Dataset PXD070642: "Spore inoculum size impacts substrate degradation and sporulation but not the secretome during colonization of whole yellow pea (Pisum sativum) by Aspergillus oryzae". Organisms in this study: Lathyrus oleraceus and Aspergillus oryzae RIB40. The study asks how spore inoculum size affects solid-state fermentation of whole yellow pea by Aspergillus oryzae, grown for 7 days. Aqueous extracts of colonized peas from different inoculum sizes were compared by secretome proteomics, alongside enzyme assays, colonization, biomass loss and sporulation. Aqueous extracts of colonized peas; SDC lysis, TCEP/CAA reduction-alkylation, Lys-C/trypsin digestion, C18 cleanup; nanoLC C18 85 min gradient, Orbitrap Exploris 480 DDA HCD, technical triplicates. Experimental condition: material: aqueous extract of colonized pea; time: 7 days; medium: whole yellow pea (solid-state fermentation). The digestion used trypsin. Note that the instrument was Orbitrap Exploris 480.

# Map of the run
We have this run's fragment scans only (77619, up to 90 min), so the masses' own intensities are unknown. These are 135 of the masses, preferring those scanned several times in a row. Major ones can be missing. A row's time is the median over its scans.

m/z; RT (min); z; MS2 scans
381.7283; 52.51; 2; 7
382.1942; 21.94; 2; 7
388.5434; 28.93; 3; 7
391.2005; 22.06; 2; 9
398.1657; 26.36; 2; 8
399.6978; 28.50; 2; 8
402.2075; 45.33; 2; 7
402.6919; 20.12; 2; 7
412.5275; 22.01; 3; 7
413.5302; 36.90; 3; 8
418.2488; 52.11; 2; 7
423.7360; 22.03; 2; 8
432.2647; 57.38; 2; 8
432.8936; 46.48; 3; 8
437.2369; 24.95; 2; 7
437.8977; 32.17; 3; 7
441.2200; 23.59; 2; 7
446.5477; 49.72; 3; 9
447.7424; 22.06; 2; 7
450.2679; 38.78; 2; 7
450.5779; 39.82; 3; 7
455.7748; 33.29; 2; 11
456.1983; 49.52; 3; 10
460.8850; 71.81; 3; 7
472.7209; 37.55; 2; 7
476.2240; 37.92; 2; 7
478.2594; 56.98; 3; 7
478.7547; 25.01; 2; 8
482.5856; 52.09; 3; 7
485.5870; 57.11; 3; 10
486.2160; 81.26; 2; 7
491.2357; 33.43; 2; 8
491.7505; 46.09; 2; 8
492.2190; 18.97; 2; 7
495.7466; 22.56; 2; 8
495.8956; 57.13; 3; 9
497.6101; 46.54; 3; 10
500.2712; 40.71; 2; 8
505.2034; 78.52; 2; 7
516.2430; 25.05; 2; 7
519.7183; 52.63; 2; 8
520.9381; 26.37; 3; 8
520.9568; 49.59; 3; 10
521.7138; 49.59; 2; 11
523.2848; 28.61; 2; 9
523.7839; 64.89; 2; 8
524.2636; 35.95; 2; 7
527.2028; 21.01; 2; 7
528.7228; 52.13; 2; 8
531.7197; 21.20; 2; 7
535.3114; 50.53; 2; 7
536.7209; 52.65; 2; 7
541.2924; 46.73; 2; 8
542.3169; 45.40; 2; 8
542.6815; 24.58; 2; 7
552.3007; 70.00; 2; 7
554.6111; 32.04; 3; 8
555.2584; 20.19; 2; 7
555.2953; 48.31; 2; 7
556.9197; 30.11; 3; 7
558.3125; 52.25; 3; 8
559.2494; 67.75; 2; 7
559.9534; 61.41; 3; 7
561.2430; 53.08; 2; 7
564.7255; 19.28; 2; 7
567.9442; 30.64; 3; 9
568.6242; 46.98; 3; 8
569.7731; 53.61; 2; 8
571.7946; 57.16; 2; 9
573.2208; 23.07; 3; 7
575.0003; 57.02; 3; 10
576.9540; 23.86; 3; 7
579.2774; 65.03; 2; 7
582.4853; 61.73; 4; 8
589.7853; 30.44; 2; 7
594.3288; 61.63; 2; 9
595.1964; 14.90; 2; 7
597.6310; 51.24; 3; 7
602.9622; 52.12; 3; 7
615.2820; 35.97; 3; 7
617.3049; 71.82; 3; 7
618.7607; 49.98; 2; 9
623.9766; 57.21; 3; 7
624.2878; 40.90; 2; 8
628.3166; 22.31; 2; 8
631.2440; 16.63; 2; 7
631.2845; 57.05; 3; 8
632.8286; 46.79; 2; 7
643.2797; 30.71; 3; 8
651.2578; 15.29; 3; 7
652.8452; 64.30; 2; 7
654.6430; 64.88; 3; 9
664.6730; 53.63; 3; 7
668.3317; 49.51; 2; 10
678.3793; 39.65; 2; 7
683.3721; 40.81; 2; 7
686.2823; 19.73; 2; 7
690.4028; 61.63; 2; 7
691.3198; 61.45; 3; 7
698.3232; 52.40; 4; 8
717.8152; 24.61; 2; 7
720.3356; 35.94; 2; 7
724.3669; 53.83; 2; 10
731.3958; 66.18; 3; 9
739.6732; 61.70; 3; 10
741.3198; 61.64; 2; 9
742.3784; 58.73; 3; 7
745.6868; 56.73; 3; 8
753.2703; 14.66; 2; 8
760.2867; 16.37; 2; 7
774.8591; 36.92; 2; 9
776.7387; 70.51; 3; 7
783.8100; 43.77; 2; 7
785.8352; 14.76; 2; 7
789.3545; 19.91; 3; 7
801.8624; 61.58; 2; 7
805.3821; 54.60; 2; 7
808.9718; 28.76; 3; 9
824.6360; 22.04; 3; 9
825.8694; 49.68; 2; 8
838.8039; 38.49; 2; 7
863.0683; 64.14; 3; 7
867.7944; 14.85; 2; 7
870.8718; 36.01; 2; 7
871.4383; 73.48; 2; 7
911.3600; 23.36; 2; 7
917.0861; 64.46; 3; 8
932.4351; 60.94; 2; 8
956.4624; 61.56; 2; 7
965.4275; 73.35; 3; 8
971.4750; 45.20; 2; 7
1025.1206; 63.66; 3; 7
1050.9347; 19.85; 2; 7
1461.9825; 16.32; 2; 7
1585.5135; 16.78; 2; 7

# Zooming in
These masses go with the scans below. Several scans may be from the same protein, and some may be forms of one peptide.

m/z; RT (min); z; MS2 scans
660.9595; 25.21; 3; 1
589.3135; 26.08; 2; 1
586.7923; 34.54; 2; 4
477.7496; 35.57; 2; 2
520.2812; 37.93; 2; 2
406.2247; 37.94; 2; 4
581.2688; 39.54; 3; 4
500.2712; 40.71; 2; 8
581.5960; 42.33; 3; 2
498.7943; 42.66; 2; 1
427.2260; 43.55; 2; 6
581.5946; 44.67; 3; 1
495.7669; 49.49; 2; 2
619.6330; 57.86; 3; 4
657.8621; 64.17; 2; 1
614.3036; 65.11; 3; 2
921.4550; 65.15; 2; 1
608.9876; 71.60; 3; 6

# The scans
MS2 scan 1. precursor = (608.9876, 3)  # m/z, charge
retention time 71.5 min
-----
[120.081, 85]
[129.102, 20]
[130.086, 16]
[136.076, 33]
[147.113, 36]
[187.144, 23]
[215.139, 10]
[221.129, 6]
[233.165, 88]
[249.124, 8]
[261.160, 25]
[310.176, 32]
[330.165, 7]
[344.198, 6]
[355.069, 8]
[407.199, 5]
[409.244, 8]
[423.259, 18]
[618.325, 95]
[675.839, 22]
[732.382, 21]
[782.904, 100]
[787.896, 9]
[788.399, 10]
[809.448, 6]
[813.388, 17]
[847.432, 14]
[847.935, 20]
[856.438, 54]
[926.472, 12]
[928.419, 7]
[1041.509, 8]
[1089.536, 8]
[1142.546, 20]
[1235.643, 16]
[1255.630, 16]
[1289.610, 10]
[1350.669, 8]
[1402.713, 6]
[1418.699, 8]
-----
Best match: IFTIDPERFPADLYK
Est. probability: 99%
From: DNA, SC038 (AO090038000471, Q2U2F8)
Explained peaks: imm. F = 120.081 | y1-H2O = 129.102 | y1-NH3 = 130.086 | imm. Y = 136.076 | y1 = 147.113 | internal TI-CO = 187.144 | internal TI = 215.139 | internal FT-CO = 221.129 | a2 = 233.165 | internal FT = 249.124 | b2 = 261.160 | y2 = 310.176 | internal TID = 330.165 | b3-H2O = 344.198 | y3 = 423.259 | y10²⁺ = 618.325 | y11²⁺ = 675.839 | y12²⁺ = 732.382 | y13²⁺ = 782.904 | y14-H2O²⁺ = 847.432 | y14-H2O²⁺ M+1 = 847.935 | y14²⁺ = 856.438 | y10 = 1235.643 | y11 = 1350.669 | b12 = 1402.713

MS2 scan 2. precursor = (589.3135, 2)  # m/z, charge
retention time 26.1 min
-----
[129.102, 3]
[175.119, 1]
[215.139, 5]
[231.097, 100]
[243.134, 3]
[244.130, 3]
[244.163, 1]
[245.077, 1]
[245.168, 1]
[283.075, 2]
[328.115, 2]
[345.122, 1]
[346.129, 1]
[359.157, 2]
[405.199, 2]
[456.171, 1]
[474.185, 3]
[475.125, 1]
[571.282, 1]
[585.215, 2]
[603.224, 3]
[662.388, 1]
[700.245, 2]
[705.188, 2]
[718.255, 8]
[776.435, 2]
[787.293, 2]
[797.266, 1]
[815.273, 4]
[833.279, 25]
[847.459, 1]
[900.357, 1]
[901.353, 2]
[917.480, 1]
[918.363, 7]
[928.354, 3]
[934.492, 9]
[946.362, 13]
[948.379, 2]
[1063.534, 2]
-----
Best match: IESANTTTALR isolated at M+1
Est. probability: 90%
From: DNA, SC038 (AO090038000471, Q2U2F8)
Explained peaks: y1 = 175.119 | a2 = 215.139 | b2 = 243.134 | y6 = 662.388 | y7 = 776.435 | y8 = 847.459 | y9-NH3 = 917.480 | y9 = 934.492 | y10 = 1063.534

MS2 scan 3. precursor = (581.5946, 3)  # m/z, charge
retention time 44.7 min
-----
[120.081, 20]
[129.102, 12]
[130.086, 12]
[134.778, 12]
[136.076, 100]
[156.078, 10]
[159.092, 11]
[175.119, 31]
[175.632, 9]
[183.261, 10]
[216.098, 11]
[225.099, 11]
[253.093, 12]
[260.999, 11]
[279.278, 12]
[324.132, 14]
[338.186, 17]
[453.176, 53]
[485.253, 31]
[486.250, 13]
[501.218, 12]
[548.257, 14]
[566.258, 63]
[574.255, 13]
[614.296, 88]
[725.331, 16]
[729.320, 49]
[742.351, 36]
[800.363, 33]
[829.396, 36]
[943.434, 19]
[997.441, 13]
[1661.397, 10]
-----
Best match: N[Deamidated]HAEIYANSQEFYR
Est. probability: 98%
From: DNA, SC038 (AO090038000471, Q2U2F8)
Explained peaks: imm. F = 120.081 | imm. Y = 136.076 | y1 = 175.119 | internal SQ = 216.098 | a2 = 225.099 | b2 = 253.093 | b3 = 324.132 | y2 = 338.186 | b4 = 453.176 | y3 = 485.253 | b9²⁺ = 501.218 | b5 = 566.258 | y4 = 614.296 | y5-NH3 = 725.331 | b6 = 729.320 | y5 = 742.351 | b7 = 800.363 | y6 = 829.396 | y7 = 943.434 | y8-NH3 = 997.441

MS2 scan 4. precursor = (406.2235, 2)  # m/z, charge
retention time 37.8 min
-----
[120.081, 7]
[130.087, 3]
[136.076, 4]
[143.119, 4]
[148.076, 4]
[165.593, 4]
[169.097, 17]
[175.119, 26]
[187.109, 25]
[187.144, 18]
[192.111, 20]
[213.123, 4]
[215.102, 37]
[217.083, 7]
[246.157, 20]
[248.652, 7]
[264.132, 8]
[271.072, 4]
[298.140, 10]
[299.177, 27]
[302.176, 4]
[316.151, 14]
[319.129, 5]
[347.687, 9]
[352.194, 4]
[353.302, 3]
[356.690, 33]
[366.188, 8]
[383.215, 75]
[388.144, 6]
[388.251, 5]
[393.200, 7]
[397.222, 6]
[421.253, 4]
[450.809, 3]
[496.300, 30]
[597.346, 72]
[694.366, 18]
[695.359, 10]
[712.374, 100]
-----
Best match: VDTIHAR
Est. probability: 99%
From: DNA, SC038 (AO090038000471, Q2U2F8)
Explained peaks: y1 = 175.119 | a2 = 187.109 | b2 = 215.102 | internal DT = 217.083 | y2 = 246.157 | y4²⁺ = 248.652 | b3-H2O = 298.140 | y5²⁺ = 299.177 | b3 = 316.151 | y6-H2O²⁺ = 347.687 | y6²⁺ = 356.690 | y3-NH3 = 366.188 | y3 = 383.215 | prec-H2O²⁺ = 397.222 | y4 = 496.300 | y5 = 597.346 | y6-H2O = 694.366 | y6 = 712.374

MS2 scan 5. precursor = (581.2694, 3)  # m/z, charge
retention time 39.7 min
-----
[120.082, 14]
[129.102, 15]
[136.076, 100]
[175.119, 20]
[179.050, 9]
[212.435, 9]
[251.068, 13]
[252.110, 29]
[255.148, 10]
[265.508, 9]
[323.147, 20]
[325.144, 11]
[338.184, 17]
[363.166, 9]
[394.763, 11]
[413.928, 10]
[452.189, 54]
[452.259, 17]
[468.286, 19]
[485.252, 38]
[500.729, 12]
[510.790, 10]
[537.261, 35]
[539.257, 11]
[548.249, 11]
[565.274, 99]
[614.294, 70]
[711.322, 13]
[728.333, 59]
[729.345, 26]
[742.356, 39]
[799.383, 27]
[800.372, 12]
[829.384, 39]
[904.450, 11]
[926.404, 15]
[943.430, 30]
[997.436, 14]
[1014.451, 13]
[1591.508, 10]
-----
Against scan 3, the neutral mass is about 0.98 Da lighter. The peaks in common include scan 3's y1, y2, y3, y4, y5, y6 and y7. Moved by the same mass: that scan's b2 to 252.110, b3 to 323.147, b4 to 452.189, b5 to 565.274, b6 to 728.333.
Best match: NHAEIYANSQEFYR
Est. probability: 99%
From: DNA, SC038 (AO090038000471, Q2U2F8)
Explained peaks: imm. F = 120.082 | imm. Y = 136.076 | y1 = 175.119 | b2 = 252.110 | b3 = 323.147 | y2 = 338.184 | y5-NH3²⁺ = 363.166 | b4 = 452.189 | y3 = 485.252 | b9²⁺ = 500.729 | b5-NH3 = 548.249 | b5 = 565.274 | y4 = 614.294 | b6 = 728.333 | y5 = 742.356 | b7 = 799.383 | y6 = 829.384 | y7-NH3 = 926.404 | y7 = 943.430 | y8-NH3 = 997.436

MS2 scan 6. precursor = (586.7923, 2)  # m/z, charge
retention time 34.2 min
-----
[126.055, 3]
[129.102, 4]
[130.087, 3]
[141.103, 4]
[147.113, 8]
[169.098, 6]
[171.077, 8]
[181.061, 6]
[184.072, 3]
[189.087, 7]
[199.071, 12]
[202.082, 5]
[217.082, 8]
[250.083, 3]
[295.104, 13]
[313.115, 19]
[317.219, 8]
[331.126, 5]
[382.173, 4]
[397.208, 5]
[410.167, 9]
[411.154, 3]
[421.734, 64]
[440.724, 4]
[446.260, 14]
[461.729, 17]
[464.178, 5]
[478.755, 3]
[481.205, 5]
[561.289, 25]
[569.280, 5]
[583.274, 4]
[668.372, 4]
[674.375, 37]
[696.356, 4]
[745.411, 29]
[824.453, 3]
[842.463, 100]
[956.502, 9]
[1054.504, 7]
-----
Best match: ESNPALDEGLK
Est. probability: 99%
From: DNA, SC038 (AO090038000471, Q2U2F8)
Explained peaks: y1-H2O = 129.102 | y1-NH3 = 130.087 | internal PA-CO = 141.103 | y1 = 147.113 | internal PA = 169.098 | internal SN-H2O = 184.072 | a2 = 189.087 | b2-H2O = 199.071 | internal SN = 202.082 | b2 = 217.082 | b3-H2O = 313.115 | y3 = 317.219 | b3 = 331.126 | internal PALD = 397.208 | b4-H2O = 410.167 | b4-NH3 = 411.154 | y8²⁺ = 421.734 | y4 = 446.260 | y9²⁺ = 478.755 | b5-H2O = 481.205 | y5 = 561.289 | internal PALDEG = 583.274 | y6 = 674.375 | y7 = 745.411 | y8-H2O = 824.453 | y8 = 842.463 | y9 = 956.502

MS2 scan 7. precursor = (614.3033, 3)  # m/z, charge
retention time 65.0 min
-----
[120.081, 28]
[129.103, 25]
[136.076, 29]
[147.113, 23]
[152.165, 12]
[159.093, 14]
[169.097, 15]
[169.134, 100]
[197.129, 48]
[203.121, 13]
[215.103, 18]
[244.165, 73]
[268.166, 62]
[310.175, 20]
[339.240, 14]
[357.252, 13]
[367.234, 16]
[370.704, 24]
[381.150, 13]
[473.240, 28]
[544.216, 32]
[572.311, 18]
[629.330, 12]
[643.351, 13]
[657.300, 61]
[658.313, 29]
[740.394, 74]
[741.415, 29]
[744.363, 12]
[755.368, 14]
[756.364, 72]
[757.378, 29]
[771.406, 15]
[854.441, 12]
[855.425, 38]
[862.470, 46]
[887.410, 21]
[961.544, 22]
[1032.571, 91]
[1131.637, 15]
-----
Best match: DQHYIVMVDPAVYYK
Est. probability: 99%
From: DNA, SC038 (AO090038000471, Q2U2F8)
Explained peaks: y1-H2O = 129.103 | imm. Y = 136.076 | y1 = 147.113 | internal PAV = 268.166 | y2 = 310.175 | y6²⁺ = 370.704 | b3 = 381.150 | y3 = 473.240 | b4 = 544.216 | y4 = 572.311 | y5 = 643.351 | b5 = 657.300 | y6 = 740.394 | b6 = 756.364 | y14-H2O²⁺ = 854.441 | y7 = 855.425 | b7 = 887.410

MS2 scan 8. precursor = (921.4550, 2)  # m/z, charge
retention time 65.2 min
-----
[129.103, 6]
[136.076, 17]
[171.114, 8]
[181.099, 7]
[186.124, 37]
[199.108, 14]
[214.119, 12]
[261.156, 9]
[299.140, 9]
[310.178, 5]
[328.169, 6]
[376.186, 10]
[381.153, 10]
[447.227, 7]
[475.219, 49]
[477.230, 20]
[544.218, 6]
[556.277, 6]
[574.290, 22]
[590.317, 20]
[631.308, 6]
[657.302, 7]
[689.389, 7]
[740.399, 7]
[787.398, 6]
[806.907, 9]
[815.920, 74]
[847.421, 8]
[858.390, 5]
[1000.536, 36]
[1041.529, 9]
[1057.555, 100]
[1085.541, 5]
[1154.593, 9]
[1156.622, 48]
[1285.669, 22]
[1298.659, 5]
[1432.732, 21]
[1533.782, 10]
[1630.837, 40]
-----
Best match: DQHYIVMVDPAVYYK isolated at M+1
Est. probability: 55%
Other candidates: anything else (confidence 45%)
From: DNA, SC038 (AO090038000471, Q2U2F8), if the peptide is right
Explained peaks: y1-H2O = 129.103 | imm. Y = 136.076 | y2 = 310.178 | b3 = 381.153 | b4 = 544.218 | b5 = 657.302 | y6 = 740.399 | y9 = 1085.541

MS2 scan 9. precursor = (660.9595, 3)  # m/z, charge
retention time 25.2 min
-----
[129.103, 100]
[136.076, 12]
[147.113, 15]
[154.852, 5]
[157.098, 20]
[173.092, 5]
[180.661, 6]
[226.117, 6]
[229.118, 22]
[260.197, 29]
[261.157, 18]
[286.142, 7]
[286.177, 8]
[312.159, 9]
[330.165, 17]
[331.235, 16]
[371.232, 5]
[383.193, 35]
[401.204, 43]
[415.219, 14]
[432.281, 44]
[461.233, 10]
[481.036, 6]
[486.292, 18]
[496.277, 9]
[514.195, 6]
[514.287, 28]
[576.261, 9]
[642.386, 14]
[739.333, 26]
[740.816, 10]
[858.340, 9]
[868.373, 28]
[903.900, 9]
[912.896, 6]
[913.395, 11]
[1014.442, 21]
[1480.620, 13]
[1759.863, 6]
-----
Best match: GVESKPEGDDVEYDAENK
Est. probability: 99%
From: DNA, SC038 (AO090038000471, Q2U2F8)
Explained peaks: a2 = 129.103 | imm. Y = 136.076 | y1 = 147.113 | b2 = 157.098 | internal VE = 229.118 | y2 = 261.157 | b3 = 286.142 | y4 = 461.233 | y5 = 576.261 | y6 = 739.333 | y13²⁺ = 740.816 | y7 = 868.373 | y16-H2O²⁺ = 903.900 | y16²⁺ = 912.896 | y16²⁺ M+1 = 913.395 | b10 = 1014.442 | y13 = 1480.620

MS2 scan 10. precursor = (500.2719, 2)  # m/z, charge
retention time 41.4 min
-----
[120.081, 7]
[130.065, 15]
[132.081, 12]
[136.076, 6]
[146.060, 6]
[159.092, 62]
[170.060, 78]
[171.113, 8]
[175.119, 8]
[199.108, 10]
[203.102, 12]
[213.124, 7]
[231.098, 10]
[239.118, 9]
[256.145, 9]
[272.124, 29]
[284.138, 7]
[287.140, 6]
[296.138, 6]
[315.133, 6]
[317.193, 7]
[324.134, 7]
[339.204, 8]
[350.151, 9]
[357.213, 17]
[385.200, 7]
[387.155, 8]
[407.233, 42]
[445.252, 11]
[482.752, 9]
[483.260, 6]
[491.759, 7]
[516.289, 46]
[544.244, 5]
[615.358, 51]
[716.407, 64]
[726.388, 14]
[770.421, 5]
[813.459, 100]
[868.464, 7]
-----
Best match: WPTVAQAAR
Est. probability: 99%
From: DNA, SC038 (AO090038000471, Q2U2F8)
Explained peaks: imm. W = 159.092 | internal VA = 171.113 | y1 = 175.119 | internal PT = 199.108 | a2 = 256.145 | b2 = 284.138 | y3 = 317.193 | y8²⁺ = 407.233 | y4 = 445.252 | prec-NH3²⁺ = 491.759 | y5 = 516.289 | y6 = 615.358 | y7 = 716.407 | y8 = 813.459

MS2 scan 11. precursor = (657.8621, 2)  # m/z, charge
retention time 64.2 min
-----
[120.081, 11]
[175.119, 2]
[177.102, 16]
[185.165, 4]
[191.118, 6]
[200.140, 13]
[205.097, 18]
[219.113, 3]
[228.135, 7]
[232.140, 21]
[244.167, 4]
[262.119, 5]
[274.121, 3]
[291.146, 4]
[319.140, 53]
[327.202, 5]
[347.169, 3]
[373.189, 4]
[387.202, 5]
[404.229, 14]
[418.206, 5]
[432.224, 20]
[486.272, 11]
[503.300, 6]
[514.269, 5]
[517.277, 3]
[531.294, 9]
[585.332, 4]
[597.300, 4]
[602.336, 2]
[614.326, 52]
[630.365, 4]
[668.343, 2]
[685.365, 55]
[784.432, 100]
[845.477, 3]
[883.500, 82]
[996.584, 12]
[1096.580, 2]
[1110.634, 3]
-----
Best match: GFNIVVAPGLDGR
Est. probability: 99%
From: DNA, SC038 (AO090038000471, Q2U2F8)
Explained peaks: imm. F = 120.081 | y1 = 175.119 | a2 = 177.102 | internal NI-CO = 200.140 | b2 = 205.097 | internal NI = 228.135 | y2 = 232.140 | internal FN = 262.119 | a3 = 291.146 | b3 = 319.140 | internal NIV = 327.202 | y3 = 347.169 | a4 = 404.229 | b4 = 432.224 | a5 = 503.300 | b5-NH3 = 514.269 | y5 = 517.277 | b5 = 531.294 | y6-NH3 = 597.300 | y6 = 614.326 | b6 = 630.365 | y7-NH3 = 668.343 | y7 = 685.365 | y8 = 784.432 | y9 = 883.500 | y10 = 996.584 | y11 = 1110.634

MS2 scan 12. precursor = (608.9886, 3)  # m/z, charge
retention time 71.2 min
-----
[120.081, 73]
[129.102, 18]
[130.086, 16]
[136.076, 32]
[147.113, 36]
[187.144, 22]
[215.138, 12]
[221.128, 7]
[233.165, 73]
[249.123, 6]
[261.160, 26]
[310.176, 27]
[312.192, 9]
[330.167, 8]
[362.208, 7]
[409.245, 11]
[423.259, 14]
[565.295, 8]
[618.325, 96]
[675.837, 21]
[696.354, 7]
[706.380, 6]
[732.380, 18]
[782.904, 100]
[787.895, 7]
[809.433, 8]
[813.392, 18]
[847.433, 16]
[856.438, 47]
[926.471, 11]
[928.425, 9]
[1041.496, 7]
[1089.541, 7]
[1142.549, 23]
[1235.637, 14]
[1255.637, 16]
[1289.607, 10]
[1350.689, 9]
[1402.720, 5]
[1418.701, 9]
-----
The same precursor as scan 1 and at about the same time. The peaks in common include that scan's y2, y3, y10, y10²⁺, y11²⁺, y12²⁺, y13²⁺ and y14²⁺.
Best match: IFTIDPERFPADLYK
Est. probability: 99%
From: DNA, SC038 (AO090038000471, Q2U2F8)
Explained peaks: imm. F = 120.081 | y1-H2O = 129.102 | y1-NH3 = 130.086 | imm. Y = 136.076 | y1 = 147.113 | internal TI-CO = 187.144 | internal TI = 215.138 | internal FT-CO = 221.128 | a2 = 233.165 | internal FT = 249.123 | b2 = 261.160 | y2 = 310.176 | internal TID = 330.167 | b3 = 362.208 | y3 = 423.259 | y10²⁺ = 618.325 | y11²⁺ = 675.837 | y6 = 706.380 | y12²⁺ = 732.380 | y13²⁺ = 782.904 | y14-H2O²⁺ = 847.433 | y14²⁺ = 856.438 | y10 = 1235.637

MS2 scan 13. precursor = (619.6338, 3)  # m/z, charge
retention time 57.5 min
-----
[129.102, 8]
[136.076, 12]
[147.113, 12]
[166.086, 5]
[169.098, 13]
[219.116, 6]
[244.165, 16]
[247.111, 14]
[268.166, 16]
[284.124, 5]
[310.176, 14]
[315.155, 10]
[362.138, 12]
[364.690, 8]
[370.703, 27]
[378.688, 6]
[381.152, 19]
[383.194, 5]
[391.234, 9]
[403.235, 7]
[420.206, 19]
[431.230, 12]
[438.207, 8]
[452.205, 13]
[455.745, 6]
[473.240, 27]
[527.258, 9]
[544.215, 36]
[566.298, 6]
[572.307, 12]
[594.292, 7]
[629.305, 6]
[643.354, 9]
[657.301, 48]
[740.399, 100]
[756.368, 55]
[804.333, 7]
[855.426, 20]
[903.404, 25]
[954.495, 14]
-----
Against scan 7, the neutral mass is about 15.99 Da heavier. Recurring here: scan 7's b6, y1, y2, y3, y4, y6, y6²⁺ and y7. Shifted by that mass: scan 7's b7 to 903.404.
Best match: DQHYIVM[Oxidation]VDPAVYYK
Est. probability: 99%
From: DNA, SC038 (AO090038000471, Q2U2F8)
Explained peaks: y1-H2O = 129.102 | imm. Y = 136.076 | y1 = 147.113 | internal PA = 169.098 | internal VM[Oxidation]-CO = 219.116 | internal VM[Oxidation] = 247.111 | internal PAV = 268.166 | internal DPA = 284.124 | y2 = 310.176 | internal M[Oxidation]VD = 362.138 | y6²⁺ = 370.703 | b6²⁺ = 378.688 | b3 = 381.152 | internal VDPA = 383.194 | internal PAVY = 431.230 | b7²⁺ = 452.205 | y3 = 473.240 | b4 = 544.215 | y4 = 572.307 | internal PAVYY = 594.292 | a5 = 629.305 | b5 = 657.301 | y6 = 740.399 | b6 = 756.368 | y7 = 855.426 | b7 = 903.404 | y8 = 954.495

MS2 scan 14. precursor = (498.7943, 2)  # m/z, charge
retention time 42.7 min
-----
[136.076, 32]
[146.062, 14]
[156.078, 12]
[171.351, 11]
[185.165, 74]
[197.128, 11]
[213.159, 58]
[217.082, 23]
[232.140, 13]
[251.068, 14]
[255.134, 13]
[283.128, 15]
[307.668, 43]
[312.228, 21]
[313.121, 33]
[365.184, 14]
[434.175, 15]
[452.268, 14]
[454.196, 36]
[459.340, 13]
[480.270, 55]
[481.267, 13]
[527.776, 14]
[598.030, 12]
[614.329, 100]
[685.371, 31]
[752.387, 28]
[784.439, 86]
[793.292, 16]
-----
Relative to scan 11, the neutral mass is about 318.14 Da lighter. Recurring here: that scan's y2, y6, y7 and y8. Shifted by that mass: that scan's b5 to 213.159 (b2 here), b6 to 312.228 (b3 here).
Best match: IVVAPGLDGR
Est. probability: 75%
Other candidates: anything else (confidence 25%)
From: DNA, SC038 (AO090038000471, Q2U2F8), if the peptide is right
Explained peaks: a2 = 185.165 | b2 = 213.159 | y2 = 232.140 | y6²⁺ = 307.668 | b3 = 312.228 | y6 = 614.329 | y7 = 685.371 | y8 = 784.439

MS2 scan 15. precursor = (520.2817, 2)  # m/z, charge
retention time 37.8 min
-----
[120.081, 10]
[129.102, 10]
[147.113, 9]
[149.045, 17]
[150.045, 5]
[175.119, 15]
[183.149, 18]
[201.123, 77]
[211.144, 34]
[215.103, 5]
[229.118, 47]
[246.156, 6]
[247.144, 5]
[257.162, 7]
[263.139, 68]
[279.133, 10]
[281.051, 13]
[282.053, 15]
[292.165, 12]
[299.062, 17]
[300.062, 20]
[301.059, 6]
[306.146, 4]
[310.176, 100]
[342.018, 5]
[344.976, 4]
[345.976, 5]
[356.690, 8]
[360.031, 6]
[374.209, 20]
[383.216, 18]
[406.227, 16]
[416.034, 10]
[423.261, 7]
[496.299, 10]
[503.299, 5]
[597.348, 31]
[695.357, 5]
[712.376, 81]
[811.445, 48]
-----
Compared with scan 4, this peptide measures about 228.12 Da heavier. Shared peaks include scan 4's y1, y2, y3, y4, y5, y6 and y6²⁺.
Best match: DLVDTIHAR
Est. probability: 99%
From: DNA, SC038 (AO090038000471, Q2U2F8)
Explained peaks: y1 = 175.119 | a2 = 201.123 | internal VD = 215.103 | b2 = 229.118 | y2 = 246.156 | b3-H2O = 310.176 | y6²⁺ = 356.690 | y3 = 383.216 | y7²⁺ = 406.227 | y4 = 496.299 | y5 = 597.348 | y6 = 712.376 | y7 = 811.445

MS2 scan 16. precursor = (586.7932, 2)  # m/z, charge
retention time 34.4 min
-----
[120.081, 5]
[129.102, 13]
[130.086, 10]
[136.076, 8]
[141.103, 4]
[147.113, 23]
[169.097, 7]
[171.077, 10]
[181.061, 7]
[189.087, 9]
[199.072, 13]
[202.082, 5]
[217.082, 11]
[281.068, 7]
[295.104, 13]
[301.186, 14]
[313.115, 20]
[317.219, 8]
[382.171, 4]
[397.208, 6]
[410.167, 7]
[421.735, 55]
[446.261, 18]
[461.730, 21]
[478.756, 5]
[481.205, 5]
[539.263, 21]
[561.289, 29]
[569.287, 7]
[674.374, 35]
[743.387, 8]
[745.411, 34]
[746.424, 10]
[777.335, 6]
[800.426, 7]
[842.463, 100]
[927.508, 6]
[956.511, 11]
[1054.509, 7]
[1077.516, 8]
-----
The same precursor as scan 6 and at about the same time. Recurring here: that scan's y4, y5, y6, y7, y8, y8²⁺, y9 and y9²⁺.
Best match: ESNPALDEGLK
Est. probability: 99%
From: DNA, SC038 (AO090038000471, Q2U2F8)
Explained peaks: y1-H2O = 129.102 | y1-NH3 = 130.086 | internal PA-CO = 141.103 | y1 = 147.113 | internal PA = 169.097 | a2 = 189.087 | b2-H2O = 199.072 | internal SN = 202.082 | b2 = 217.082 | b3-H2O = 313.115 | y3 = 317.219 | internal PALD = 397.208 | b4-H2O = 410.167 | y8²⁺ = 421.735 | y4 = 446.261 | y9²⁺ = 478.756 | b5-H2O = 481.205 | y5 = 561.289 | y6 = 674.374 | y7 = 745.411 | y8 = 842.463 | y9 = 956.511

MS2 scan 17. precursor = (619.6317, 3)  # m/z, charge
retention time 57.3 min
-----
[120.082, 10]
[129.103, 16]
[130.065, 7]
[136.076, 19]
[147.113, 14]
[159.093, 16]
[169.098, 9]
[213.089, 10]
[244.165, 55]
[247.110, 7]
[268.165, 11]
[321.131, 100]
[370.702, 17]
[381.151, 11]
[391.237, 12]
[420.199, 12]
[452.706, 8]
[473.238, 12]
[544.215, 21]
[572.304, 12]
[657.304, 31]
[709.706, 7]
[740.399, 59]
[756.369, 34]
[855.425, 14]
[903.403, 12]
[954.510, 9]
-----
The same precursor as scan 13 and at about the same time. The peaks in common include that scan's b6, b7, y1, y3, y4, y6, y6²⁺ and y7.
Best match: DQHYIVM[Oxidation]VDPAVYYK
Est. probability: 99%
From: DNA, SC038 (AO090038000471, Q2U2F8)
Explained peaks: y1-H2O = 129.103 | imm. Y = 136.076 | y1 = 147.113 | internal PA = 169.098 | internal DP = 213.089 | internal VM[Oxidation] = 247.110 | internal PAV = 268.165 | y6²⁺ = 370.702 | b3 = 381.151 | y3 = 473.238 | b4 = 544.215 | y4 = 572.304 | b5 = 657.304 | y6 = 740.399 | b6 = 756.369 | y7 = 855.425 | b7 = 903.403

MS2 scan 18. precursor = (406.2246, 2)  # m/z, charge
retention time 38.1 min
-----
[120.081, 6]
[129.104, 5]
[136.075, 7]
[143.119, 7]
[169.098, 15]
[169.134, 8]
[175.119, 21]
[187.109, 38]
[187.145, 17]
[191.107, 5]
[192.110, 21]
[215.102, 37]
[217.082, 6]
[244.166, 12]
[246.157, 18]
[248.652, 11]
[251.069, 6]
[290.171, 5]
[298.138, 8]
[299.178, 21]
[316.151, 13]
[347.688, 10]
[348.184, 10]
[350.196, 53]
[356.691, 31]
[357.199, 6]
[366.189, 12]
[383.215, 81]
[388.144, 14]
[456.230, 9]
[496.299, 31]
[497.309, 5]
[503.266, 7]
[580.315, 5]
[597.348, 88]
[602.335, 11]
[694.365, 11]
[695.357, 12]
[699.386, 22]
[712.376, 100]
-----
Same precursor as scan 4 and at about the same time. Shared peaks include scan 4's y2, y3, y4, y4²⁺, y5, y5²⁺, y6 and y6²⁺.
Best match: VDTIHAR
Est. probability: 99%
From: DNA, SC038 (AO090038000471, Q2U2F8)
Explained peaks: y1 = 175.119 | a2 = 187.109 | b2 = 215.102 | internal DT = 217.082 | y2 = 246.157 | y4²⁺ = 248.652 | y5-H2O²⁺ = 290.171 | b3-H2O = 298.138 | y5²⁺ = 299.178 | b3 = 316.151 | y6-H2O²⁺ = 347.688 | y6²⁺ = 356.691 | y3-NH3 = 366.189 | y3 = 383.215 | y4 = 496.299 | y5-NH3 = 580.315 | y5 = 597.348 | y6-H2O = 694.365 | y6 = 712.376

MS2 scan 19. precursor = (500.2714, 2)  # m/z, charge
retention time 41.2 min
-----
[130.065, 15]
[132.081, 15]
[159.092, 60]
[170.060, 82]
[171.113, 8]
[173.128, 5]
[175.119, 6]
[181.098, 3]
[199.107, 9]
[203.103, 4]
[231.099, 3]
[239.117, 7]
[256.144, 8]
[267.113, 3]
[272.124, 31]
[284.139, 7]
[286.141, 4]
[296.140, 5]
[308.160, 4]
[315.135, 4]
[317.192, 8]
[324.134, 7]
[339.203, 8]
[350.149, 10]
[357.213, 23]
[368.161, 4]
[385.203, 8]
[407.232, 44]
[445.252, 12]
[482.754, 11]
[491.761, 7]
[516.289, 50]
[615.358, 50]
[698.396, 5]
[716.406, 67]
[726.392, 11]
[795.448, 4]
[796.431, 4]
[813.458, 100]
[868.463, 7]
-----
Same precursor as scan 10 and at about the same time. Shared peaks include that scan's y1, y3, y4, y5, y6, y7, y8 and y8²⁺.
Best match: WPTVAQAAR
Est. probability: 99%
From: DNA, SC038 (AO090038000471, Q2U2F8)
Explained peaks: imm. W = 159.092 | internal VA = 171.113 | y1 = 175.119 | internal PT-H2O = 181.098 | internal PT = 199.107 | a2 = 256.144 | b2 = 284.139 | y3 = 317.192 | y8²⁺ = 407.232 | y4 = 445.252 | prec-NH3²⁺ = 491.761 | y5 = 516.289 | y6 = 615.358 | y7-H2O = 698.396 | y7 = 716.406 | y8-H2O = 795.448 | y8-NH3 = 796.431 | y8 = 813.458

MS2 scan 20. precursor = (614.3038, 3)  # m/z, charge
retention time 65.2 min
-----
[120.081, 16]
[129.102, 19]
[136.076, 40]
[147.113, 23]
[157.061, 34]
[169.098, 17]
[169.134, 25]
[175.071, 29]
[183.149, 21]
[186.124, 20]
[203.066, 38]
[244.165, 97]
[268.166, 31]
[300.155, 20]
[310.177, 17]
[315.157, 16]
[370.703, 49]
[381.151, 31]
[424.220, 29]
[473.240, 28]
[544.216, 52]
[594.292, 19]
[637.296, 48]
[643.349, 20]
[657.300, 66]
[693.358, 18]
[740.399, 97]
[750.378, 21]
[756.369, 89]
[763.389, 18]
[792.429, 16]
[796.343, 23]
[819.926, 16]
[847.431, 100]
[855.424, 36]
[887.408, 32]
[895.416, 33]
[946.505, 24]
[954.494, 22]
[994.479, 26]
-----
The same precursor as scan 7 and at about the same time. The peaks in common include scan 7's b7, y1, y2, y3, y5, y6, y6²⁺ and y7.
Best match: DQHYIVMVDPAVYYK
Est. probability: 99%
From: DNA, SC038 (AO090038000471, Q2U2F8)
Explained peaks: y1-H2O = 129.102 | imm. Y = 136.076 | y1 = 147.113 | internal PA = 169.098 | internal PAV = 268.166 | y2 = 310.177 | y6²⁺ = 370.703 | b3 = 381.151 | y3 = 473.240 | b4 = 544.216 | internal PAVYY = 594.292 | y5 = 643.349 | b5 = 657.300 | y6 = 740.399 | b6 = 756.369 | y7 = 855.424 | b7 = 887.408 | y8 = 954.494

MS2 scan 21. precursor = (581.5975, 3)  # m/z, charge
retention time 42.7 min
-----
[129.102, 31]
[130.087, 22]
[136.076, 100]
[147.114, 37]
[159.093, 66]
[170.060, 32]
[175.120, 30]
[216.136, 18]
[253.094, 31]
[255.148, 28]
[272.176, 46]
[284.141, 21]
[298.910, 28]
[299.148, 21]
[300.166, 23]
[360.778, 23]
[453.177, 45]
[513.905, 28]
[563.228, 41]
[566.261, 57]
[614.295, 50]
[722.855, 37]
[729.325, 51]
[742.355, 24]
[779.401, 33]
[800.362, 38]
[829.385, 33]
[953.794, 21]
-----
Same precursor as scan 3, but 2 min earlier. The peaks in common include scan 3's b4, b5, b6, b7, y1, y4, y5 and y6.
Best match: N[Deamidated]HAEIYANSQEFYR
Est. probability: 98%
From: DNA, SC038 (AO090038000471, Q2U2F8)
Explained peaks: imm. Y = 136.076 | y1 = 175.120 | b2 = 253.094 | b4 = 453.177 | b5 = 566.261 | y4 = 614.295 | b6 = 729.325 | y5 = 742.355 | b7 = 800.362 | y6 = 829.385

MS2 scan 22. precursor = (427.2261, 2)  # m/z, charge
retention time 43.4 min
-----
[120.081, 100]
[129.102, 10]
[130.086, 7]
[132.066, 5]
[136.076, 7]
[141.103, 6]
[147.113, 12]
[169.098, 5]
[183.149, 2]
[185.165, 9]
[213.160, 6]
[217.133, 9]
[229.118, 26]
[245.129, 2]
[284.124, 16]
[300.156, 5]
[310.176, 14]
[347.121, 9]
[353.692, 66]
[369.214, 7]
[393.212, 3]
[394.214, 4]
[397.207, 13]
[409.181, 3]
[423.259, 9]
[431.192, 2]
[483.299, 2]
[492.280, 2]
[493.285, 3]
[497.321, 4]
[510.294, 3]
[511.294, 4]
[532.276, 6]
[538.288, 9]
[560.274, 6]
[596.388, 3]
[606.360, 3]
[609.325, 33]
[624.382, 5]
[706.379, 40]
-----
Relative to scan 1, the neutral mass is about 971.50 Da lighter. The peaks in common include that scan's y1, y2 and y3.
Best match: FPADLYK
Est. probability: 99%
From: DNA, SC038 (AO090038000471, Q2U2F8)
Explained peaks: imm. F = 120.081 | y1-H2O = 129.102 | y1-NH3 = 130.086 | imm. Y = 136.076 | internal PA-CO = 141.103 | y1 = 147.113 | internal PA = 169.098 | a2 = 217.133 | internal DL = 229.118 | b2 = 245.129 | internal PAD = 284.124 | internal ADL = 300.156 | y2 = 310.176 | y6²⁺ = 353.692 | internal PADL = 397.207 | y3 = 423.259 | b4 = 431.192 | y4 = 538.288 | internal PADLY = 560.274 | y5 = 609.325 | y6 = 706.379

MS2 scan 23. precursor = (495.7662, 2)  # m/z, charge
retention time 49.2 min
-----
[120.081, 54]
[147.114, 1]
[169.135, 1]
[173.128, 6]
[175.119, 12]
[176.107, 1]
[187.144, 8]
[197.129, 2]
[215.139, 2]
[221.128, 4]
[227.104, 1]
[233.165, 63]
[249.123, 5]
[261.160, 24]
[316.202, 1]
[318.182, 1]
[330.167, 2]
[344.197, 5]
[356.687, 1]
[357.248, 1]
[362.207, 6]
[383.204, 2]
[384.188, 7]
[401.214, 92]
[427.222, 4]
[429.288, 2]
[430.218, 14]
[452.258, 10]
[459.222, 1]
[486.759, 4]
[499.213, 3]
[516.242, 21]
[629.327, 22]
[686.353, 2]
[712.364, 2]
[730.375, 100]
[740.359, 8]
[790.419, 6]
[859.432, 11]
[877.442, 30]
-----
Compared with scan 1, the neutral mass is about 834.42 Da lighter. The peaks in common include scan 1's b2. Shifted by that mass: that scan's y10 to 401.214 (y3 here), y11 to 516.242 (y4 here).
Best match: IFTIDPER
Est. probability: 99%
From: DNA, SC038 (AO090038000471, Q2U2F8)
Explained peaks: imm. F = 120.081 | y1 = 175.119 | internal TI-CO = 187.144 | internal TI-H2O = 197.129 | internal TI = 215.139 | internal FT-CO = 221.128 | internal PE = 227.104 | a2 = 233.165 | internal FT = 249.123 | b2 = 261.160 | internal TID = 330.167 | b3-H2O = 344.197 | y6-H2O²⁺ = 356.687 | b3 = 362.207 | y3-H2O = 383.204 | y3-NH3 = 384.188 | y3 = 401.214 | internal TIDP = 427.222 | y7-H2O²⁺ = 430.218 | prec-H2O²⁺ = 486.759 | y4-NH3 = 499.213 | y4 = 516.242 | y5 = 629.327 | y6-H2O = 712.364 | y6 = 730.375 | y7-H2O = 859.432 | y7 = 877.442

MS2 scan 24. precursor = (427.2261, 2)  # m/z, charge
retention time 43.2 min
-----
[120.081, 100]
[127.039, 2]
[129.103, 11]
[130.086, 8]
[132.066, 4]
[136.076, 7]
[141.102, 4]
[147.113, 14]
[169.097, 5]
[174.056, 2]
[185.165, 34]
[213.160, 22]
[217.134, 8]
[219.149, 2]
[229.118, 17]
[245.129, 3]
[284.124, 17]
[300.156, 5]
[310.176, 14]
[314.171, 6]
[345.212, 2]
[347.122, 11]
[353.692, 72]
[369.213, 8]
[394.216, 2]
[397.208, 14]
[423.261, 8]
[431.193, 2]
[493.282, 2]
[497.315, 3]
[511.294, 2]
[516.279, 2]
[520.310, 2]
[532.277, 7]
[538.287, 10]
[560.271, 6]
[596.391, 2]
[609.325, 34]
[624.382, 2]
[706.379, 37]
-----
The same precursor as scan 22 and at about the same time. The peaks in common include that scan's b4, y1, y2, y3, y4, y5, y6 and y6²⁺.
Best match: FPADLYK
Est. probability: 99%
From: DNA, SC038 (AO090038000471, Q2U2F8)
Explained peaks: imm. F = 120.081 | y1-H2O = 129.103 | y1-NH3 = 130.086 | imm. Y = 136.076 | internal PA-CO = 141.102 | y1 = 147.113 | internal PA = 169.097 | a2 = 217.134 | internal DL = 229.118 | b2 = 245.129 | internal PAD = 284.124 | internal ADL = 300.156 | y2 = 310.176 | y6²⁺ = 353.692 | internal PADL = 397.208 | y3 = 423.261 | b4 = 431.193 | y4 = 538.287 | internal PADLY = 560.271 | y5 = 609.325 | y6 = 706.379

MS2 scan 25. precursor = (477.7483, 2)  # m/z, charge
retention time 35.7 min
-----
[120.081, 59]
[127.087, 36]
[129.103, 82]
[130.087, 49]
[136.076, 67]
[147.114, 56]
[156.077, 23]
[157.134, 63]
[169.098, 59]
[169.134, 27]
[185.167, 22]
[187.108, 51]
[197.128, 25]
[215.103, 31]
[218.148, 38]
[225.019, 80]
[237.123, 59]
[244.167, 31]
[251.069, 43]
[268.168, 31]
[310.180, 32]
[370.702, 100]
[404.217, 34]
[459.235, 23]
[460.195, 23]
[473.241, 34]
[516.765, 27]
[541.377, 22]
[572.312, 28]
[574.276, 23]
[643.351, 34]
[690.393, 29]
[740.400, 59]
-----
Compared with scan 7, this peptide measures about 886.41 Da lighter. The peaks in common include that scan's y1, y2, y3, y4, y5, y6 and y6²⁺.
Best match: VDPAVYYK
Est. probability: 99%
From: DNA, SC038 (AO090038000471, Q2U2F8)
Explained peaks: y1-H2O = 129.103 | y1-NH3 = 130.087 | imm. Y = 136.076 | y1 = 147.114 | a2 = 187.108 | b2 = 215.103 | internal PAV = 268.168 | y2 = 310.180 | y6²⁺ = 370.702 | y3 = 473.241 | y4 = 572.312 | y5 = 643.351 | y6 = 740.400

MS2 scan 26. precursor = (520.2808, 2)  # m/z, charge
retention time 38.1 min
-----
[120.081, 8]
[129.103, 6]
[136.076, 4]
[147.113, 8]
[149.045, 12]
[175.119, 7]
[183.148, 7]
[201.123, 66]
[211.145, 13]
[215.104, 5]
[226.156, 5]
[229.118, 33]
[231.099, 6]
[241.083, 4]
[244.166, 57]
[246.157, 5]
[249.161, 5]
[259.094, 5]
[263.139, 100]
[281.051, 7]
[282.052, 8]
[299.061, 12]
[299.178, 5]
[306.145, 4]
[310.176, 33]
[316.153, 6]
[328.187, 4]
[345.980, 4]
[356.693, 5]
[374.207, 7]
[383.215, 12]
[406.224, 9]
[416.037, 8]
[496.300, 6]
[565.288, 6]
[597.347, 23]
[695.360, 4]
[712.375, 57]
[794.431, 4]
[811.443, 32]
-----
Same precursor as scan 15 and at about the same time. Shared peaks include scan 15's y2, y3, y4, y5, y6, y6²⁺, y7 and y7²⁺.
Best match: DLVDTIHAR
Est. probability: 99%
From: DNA, SC038 (AO090038000471, Q2U2F8)
Explained peaks: y1 = 175.119 | a2 = 201.123 | internal VD = 215.104 | b2 = 229.118 | y2 = 246.157 | y5²⁺ = 299.178 | b3-H2O = 310.176 | internal VDT = 316.153 | b3 = 328.187 | y6²⁺ = 356.693 | y3 = 383.215 | y7²⁺ = 406.224 | y4 = 496.300 | y5 = 597.347 | y6 = 712.375 | y7 = 811.443

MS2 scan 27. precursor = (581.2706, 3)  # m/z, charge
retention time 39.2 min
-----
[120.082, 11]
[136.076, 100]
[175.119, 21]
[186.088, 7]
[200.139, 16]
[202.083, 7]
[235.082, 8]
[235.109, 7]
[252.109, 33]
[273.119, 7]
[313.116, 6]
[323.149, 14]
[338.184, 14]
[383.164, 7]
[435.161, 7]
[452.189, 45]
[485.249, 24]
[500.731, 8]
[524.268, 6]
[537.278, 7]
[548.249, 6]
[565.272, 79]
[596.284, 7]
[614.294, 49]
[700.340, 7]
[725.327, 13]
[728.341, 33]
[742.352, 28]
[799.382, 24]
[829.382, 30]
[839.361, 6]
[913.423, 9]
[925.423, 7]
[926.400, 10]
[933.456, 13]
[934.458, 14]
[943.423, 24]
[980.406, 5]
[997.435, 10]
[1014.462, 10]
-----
The same precursor as scan 5 and at about the same time. Recurring here: that scan's b9²⁺, y1, y2, y3, y4, y5, y6 and y7.
Best match: NHAEIYANSQEFYR
Est. probability: 99%
From: DNA, SC038 (AO090038000471, Q2U2F8)
Explained peaks: imm. F = 120.082 | imm. Y = 136.076 | y1 = 175.119 | internal AN = 186.088 | internal NS = 202.083 | b2-NH3 = 235.082 | internal YA = 235.109 | b2 = 252.109 | internal ANS = 273.119 | b3 = 323.149 | y2 = 338.184 | b4-NH3 = 435.161 | b4 = 452.189 | y3 = 485.249 | b9²⁺ = 500.731 | a5 = 537.278 | b5-NH3 = 548.249 | b5 = 565.272 | y4-H2O = 596.284 | y4 = 614.294 | a6 = 700.340 | y5-NH3 = 725.327 | b6 = 728.341 | y5 = 742.352 | b7 = 799.382 | y6 = 829.382 | b8 = 913.423 | y7-H2O = 925.423 | y7-NH3 = 926.400 | y7 = 943.423 | y8-NH3 = 997.435 | y8 = 1014.462

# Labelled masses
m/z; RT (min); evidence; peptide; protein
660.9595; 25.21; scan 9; GVESKPEGDDVEYDAENK; DNA, SC038 (Q2U2F8)
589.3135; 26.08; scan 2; IESANTTTALR isolated at M+1; DNA, SC038 (Q2U2F8)
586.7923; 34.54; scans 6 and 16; ESNPALDEGLK; DNA, SC038 (Q2U2F8)
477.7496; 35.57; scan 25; VDPAVYYK; DNA, SC038 (Q2U2F8)
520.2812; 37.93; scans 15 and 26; DLVDTIHAR; DNA, SC038 (Q2U2F8)
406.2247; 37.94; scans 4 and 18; VDTIHAR; DNA, SC038 (Q2U2F8)
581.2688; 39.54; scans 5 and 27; NHAEIYANSQEFYR; DNA, SC038 (Q2U2F8)
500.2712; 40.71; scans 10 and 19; WPTVAQAAR; DNA, SC038 (Q2U2F8)
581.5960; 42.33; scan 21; N[Deamidated]HAEIYANSQEFYR; DNA, SC038 (Q2U2F8)
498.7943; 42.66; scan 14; IVVAPGLDGR (uncertain); DNA, SC038 (Q2U2F8), if the peptide is right
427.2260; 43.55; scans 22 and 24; FPADLYK; DNA, SC038 (Q2U2F8)
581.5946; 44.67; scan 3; N[Deamidated]HAEIYANSQEFYR; DNA, SC038 (Q2U2F8)
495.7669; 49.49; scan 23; IFTIDPER; DNA, SC038 (Q2U2F8)
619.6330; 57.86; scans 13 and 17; DQHYIVM[Oxidation]VDPAVYYK; DNA, SC038 (Q2U2F8)
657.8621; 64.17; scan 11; GFNIVVAPGLDGR; DNA, SC038 (Q2U2F8)
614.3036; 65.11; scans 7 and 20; DQHYIVMVDPAVYYK; DNA, SC038 (Q2U2F8)
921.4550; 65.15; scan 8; DQHYIVMVDPAVYYK isolated at M+1 (uncertain); DNA, SC038 (Q2U2F8), if the peptide is right
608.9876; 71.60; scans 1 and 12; IFTIDPERFPADLYK; DNA, SC038 (Q2U2F8)

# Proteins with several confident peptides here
- Scans 1, 2, 3, 4, 5, 6, 7, 9, 10, 11, 12, 13, 15, 16, 17, 18, 19, 20, 21, 22, 23, 24, 25, 26 and 27: 13 peptides of DNA, SC038 (AO090038000471, Q2U2F8). These scans cover residues 333-382, 700-722, 838-848, 851-863 and 914-931 of its 963 residues. Scans 8 and 14 may belong here too.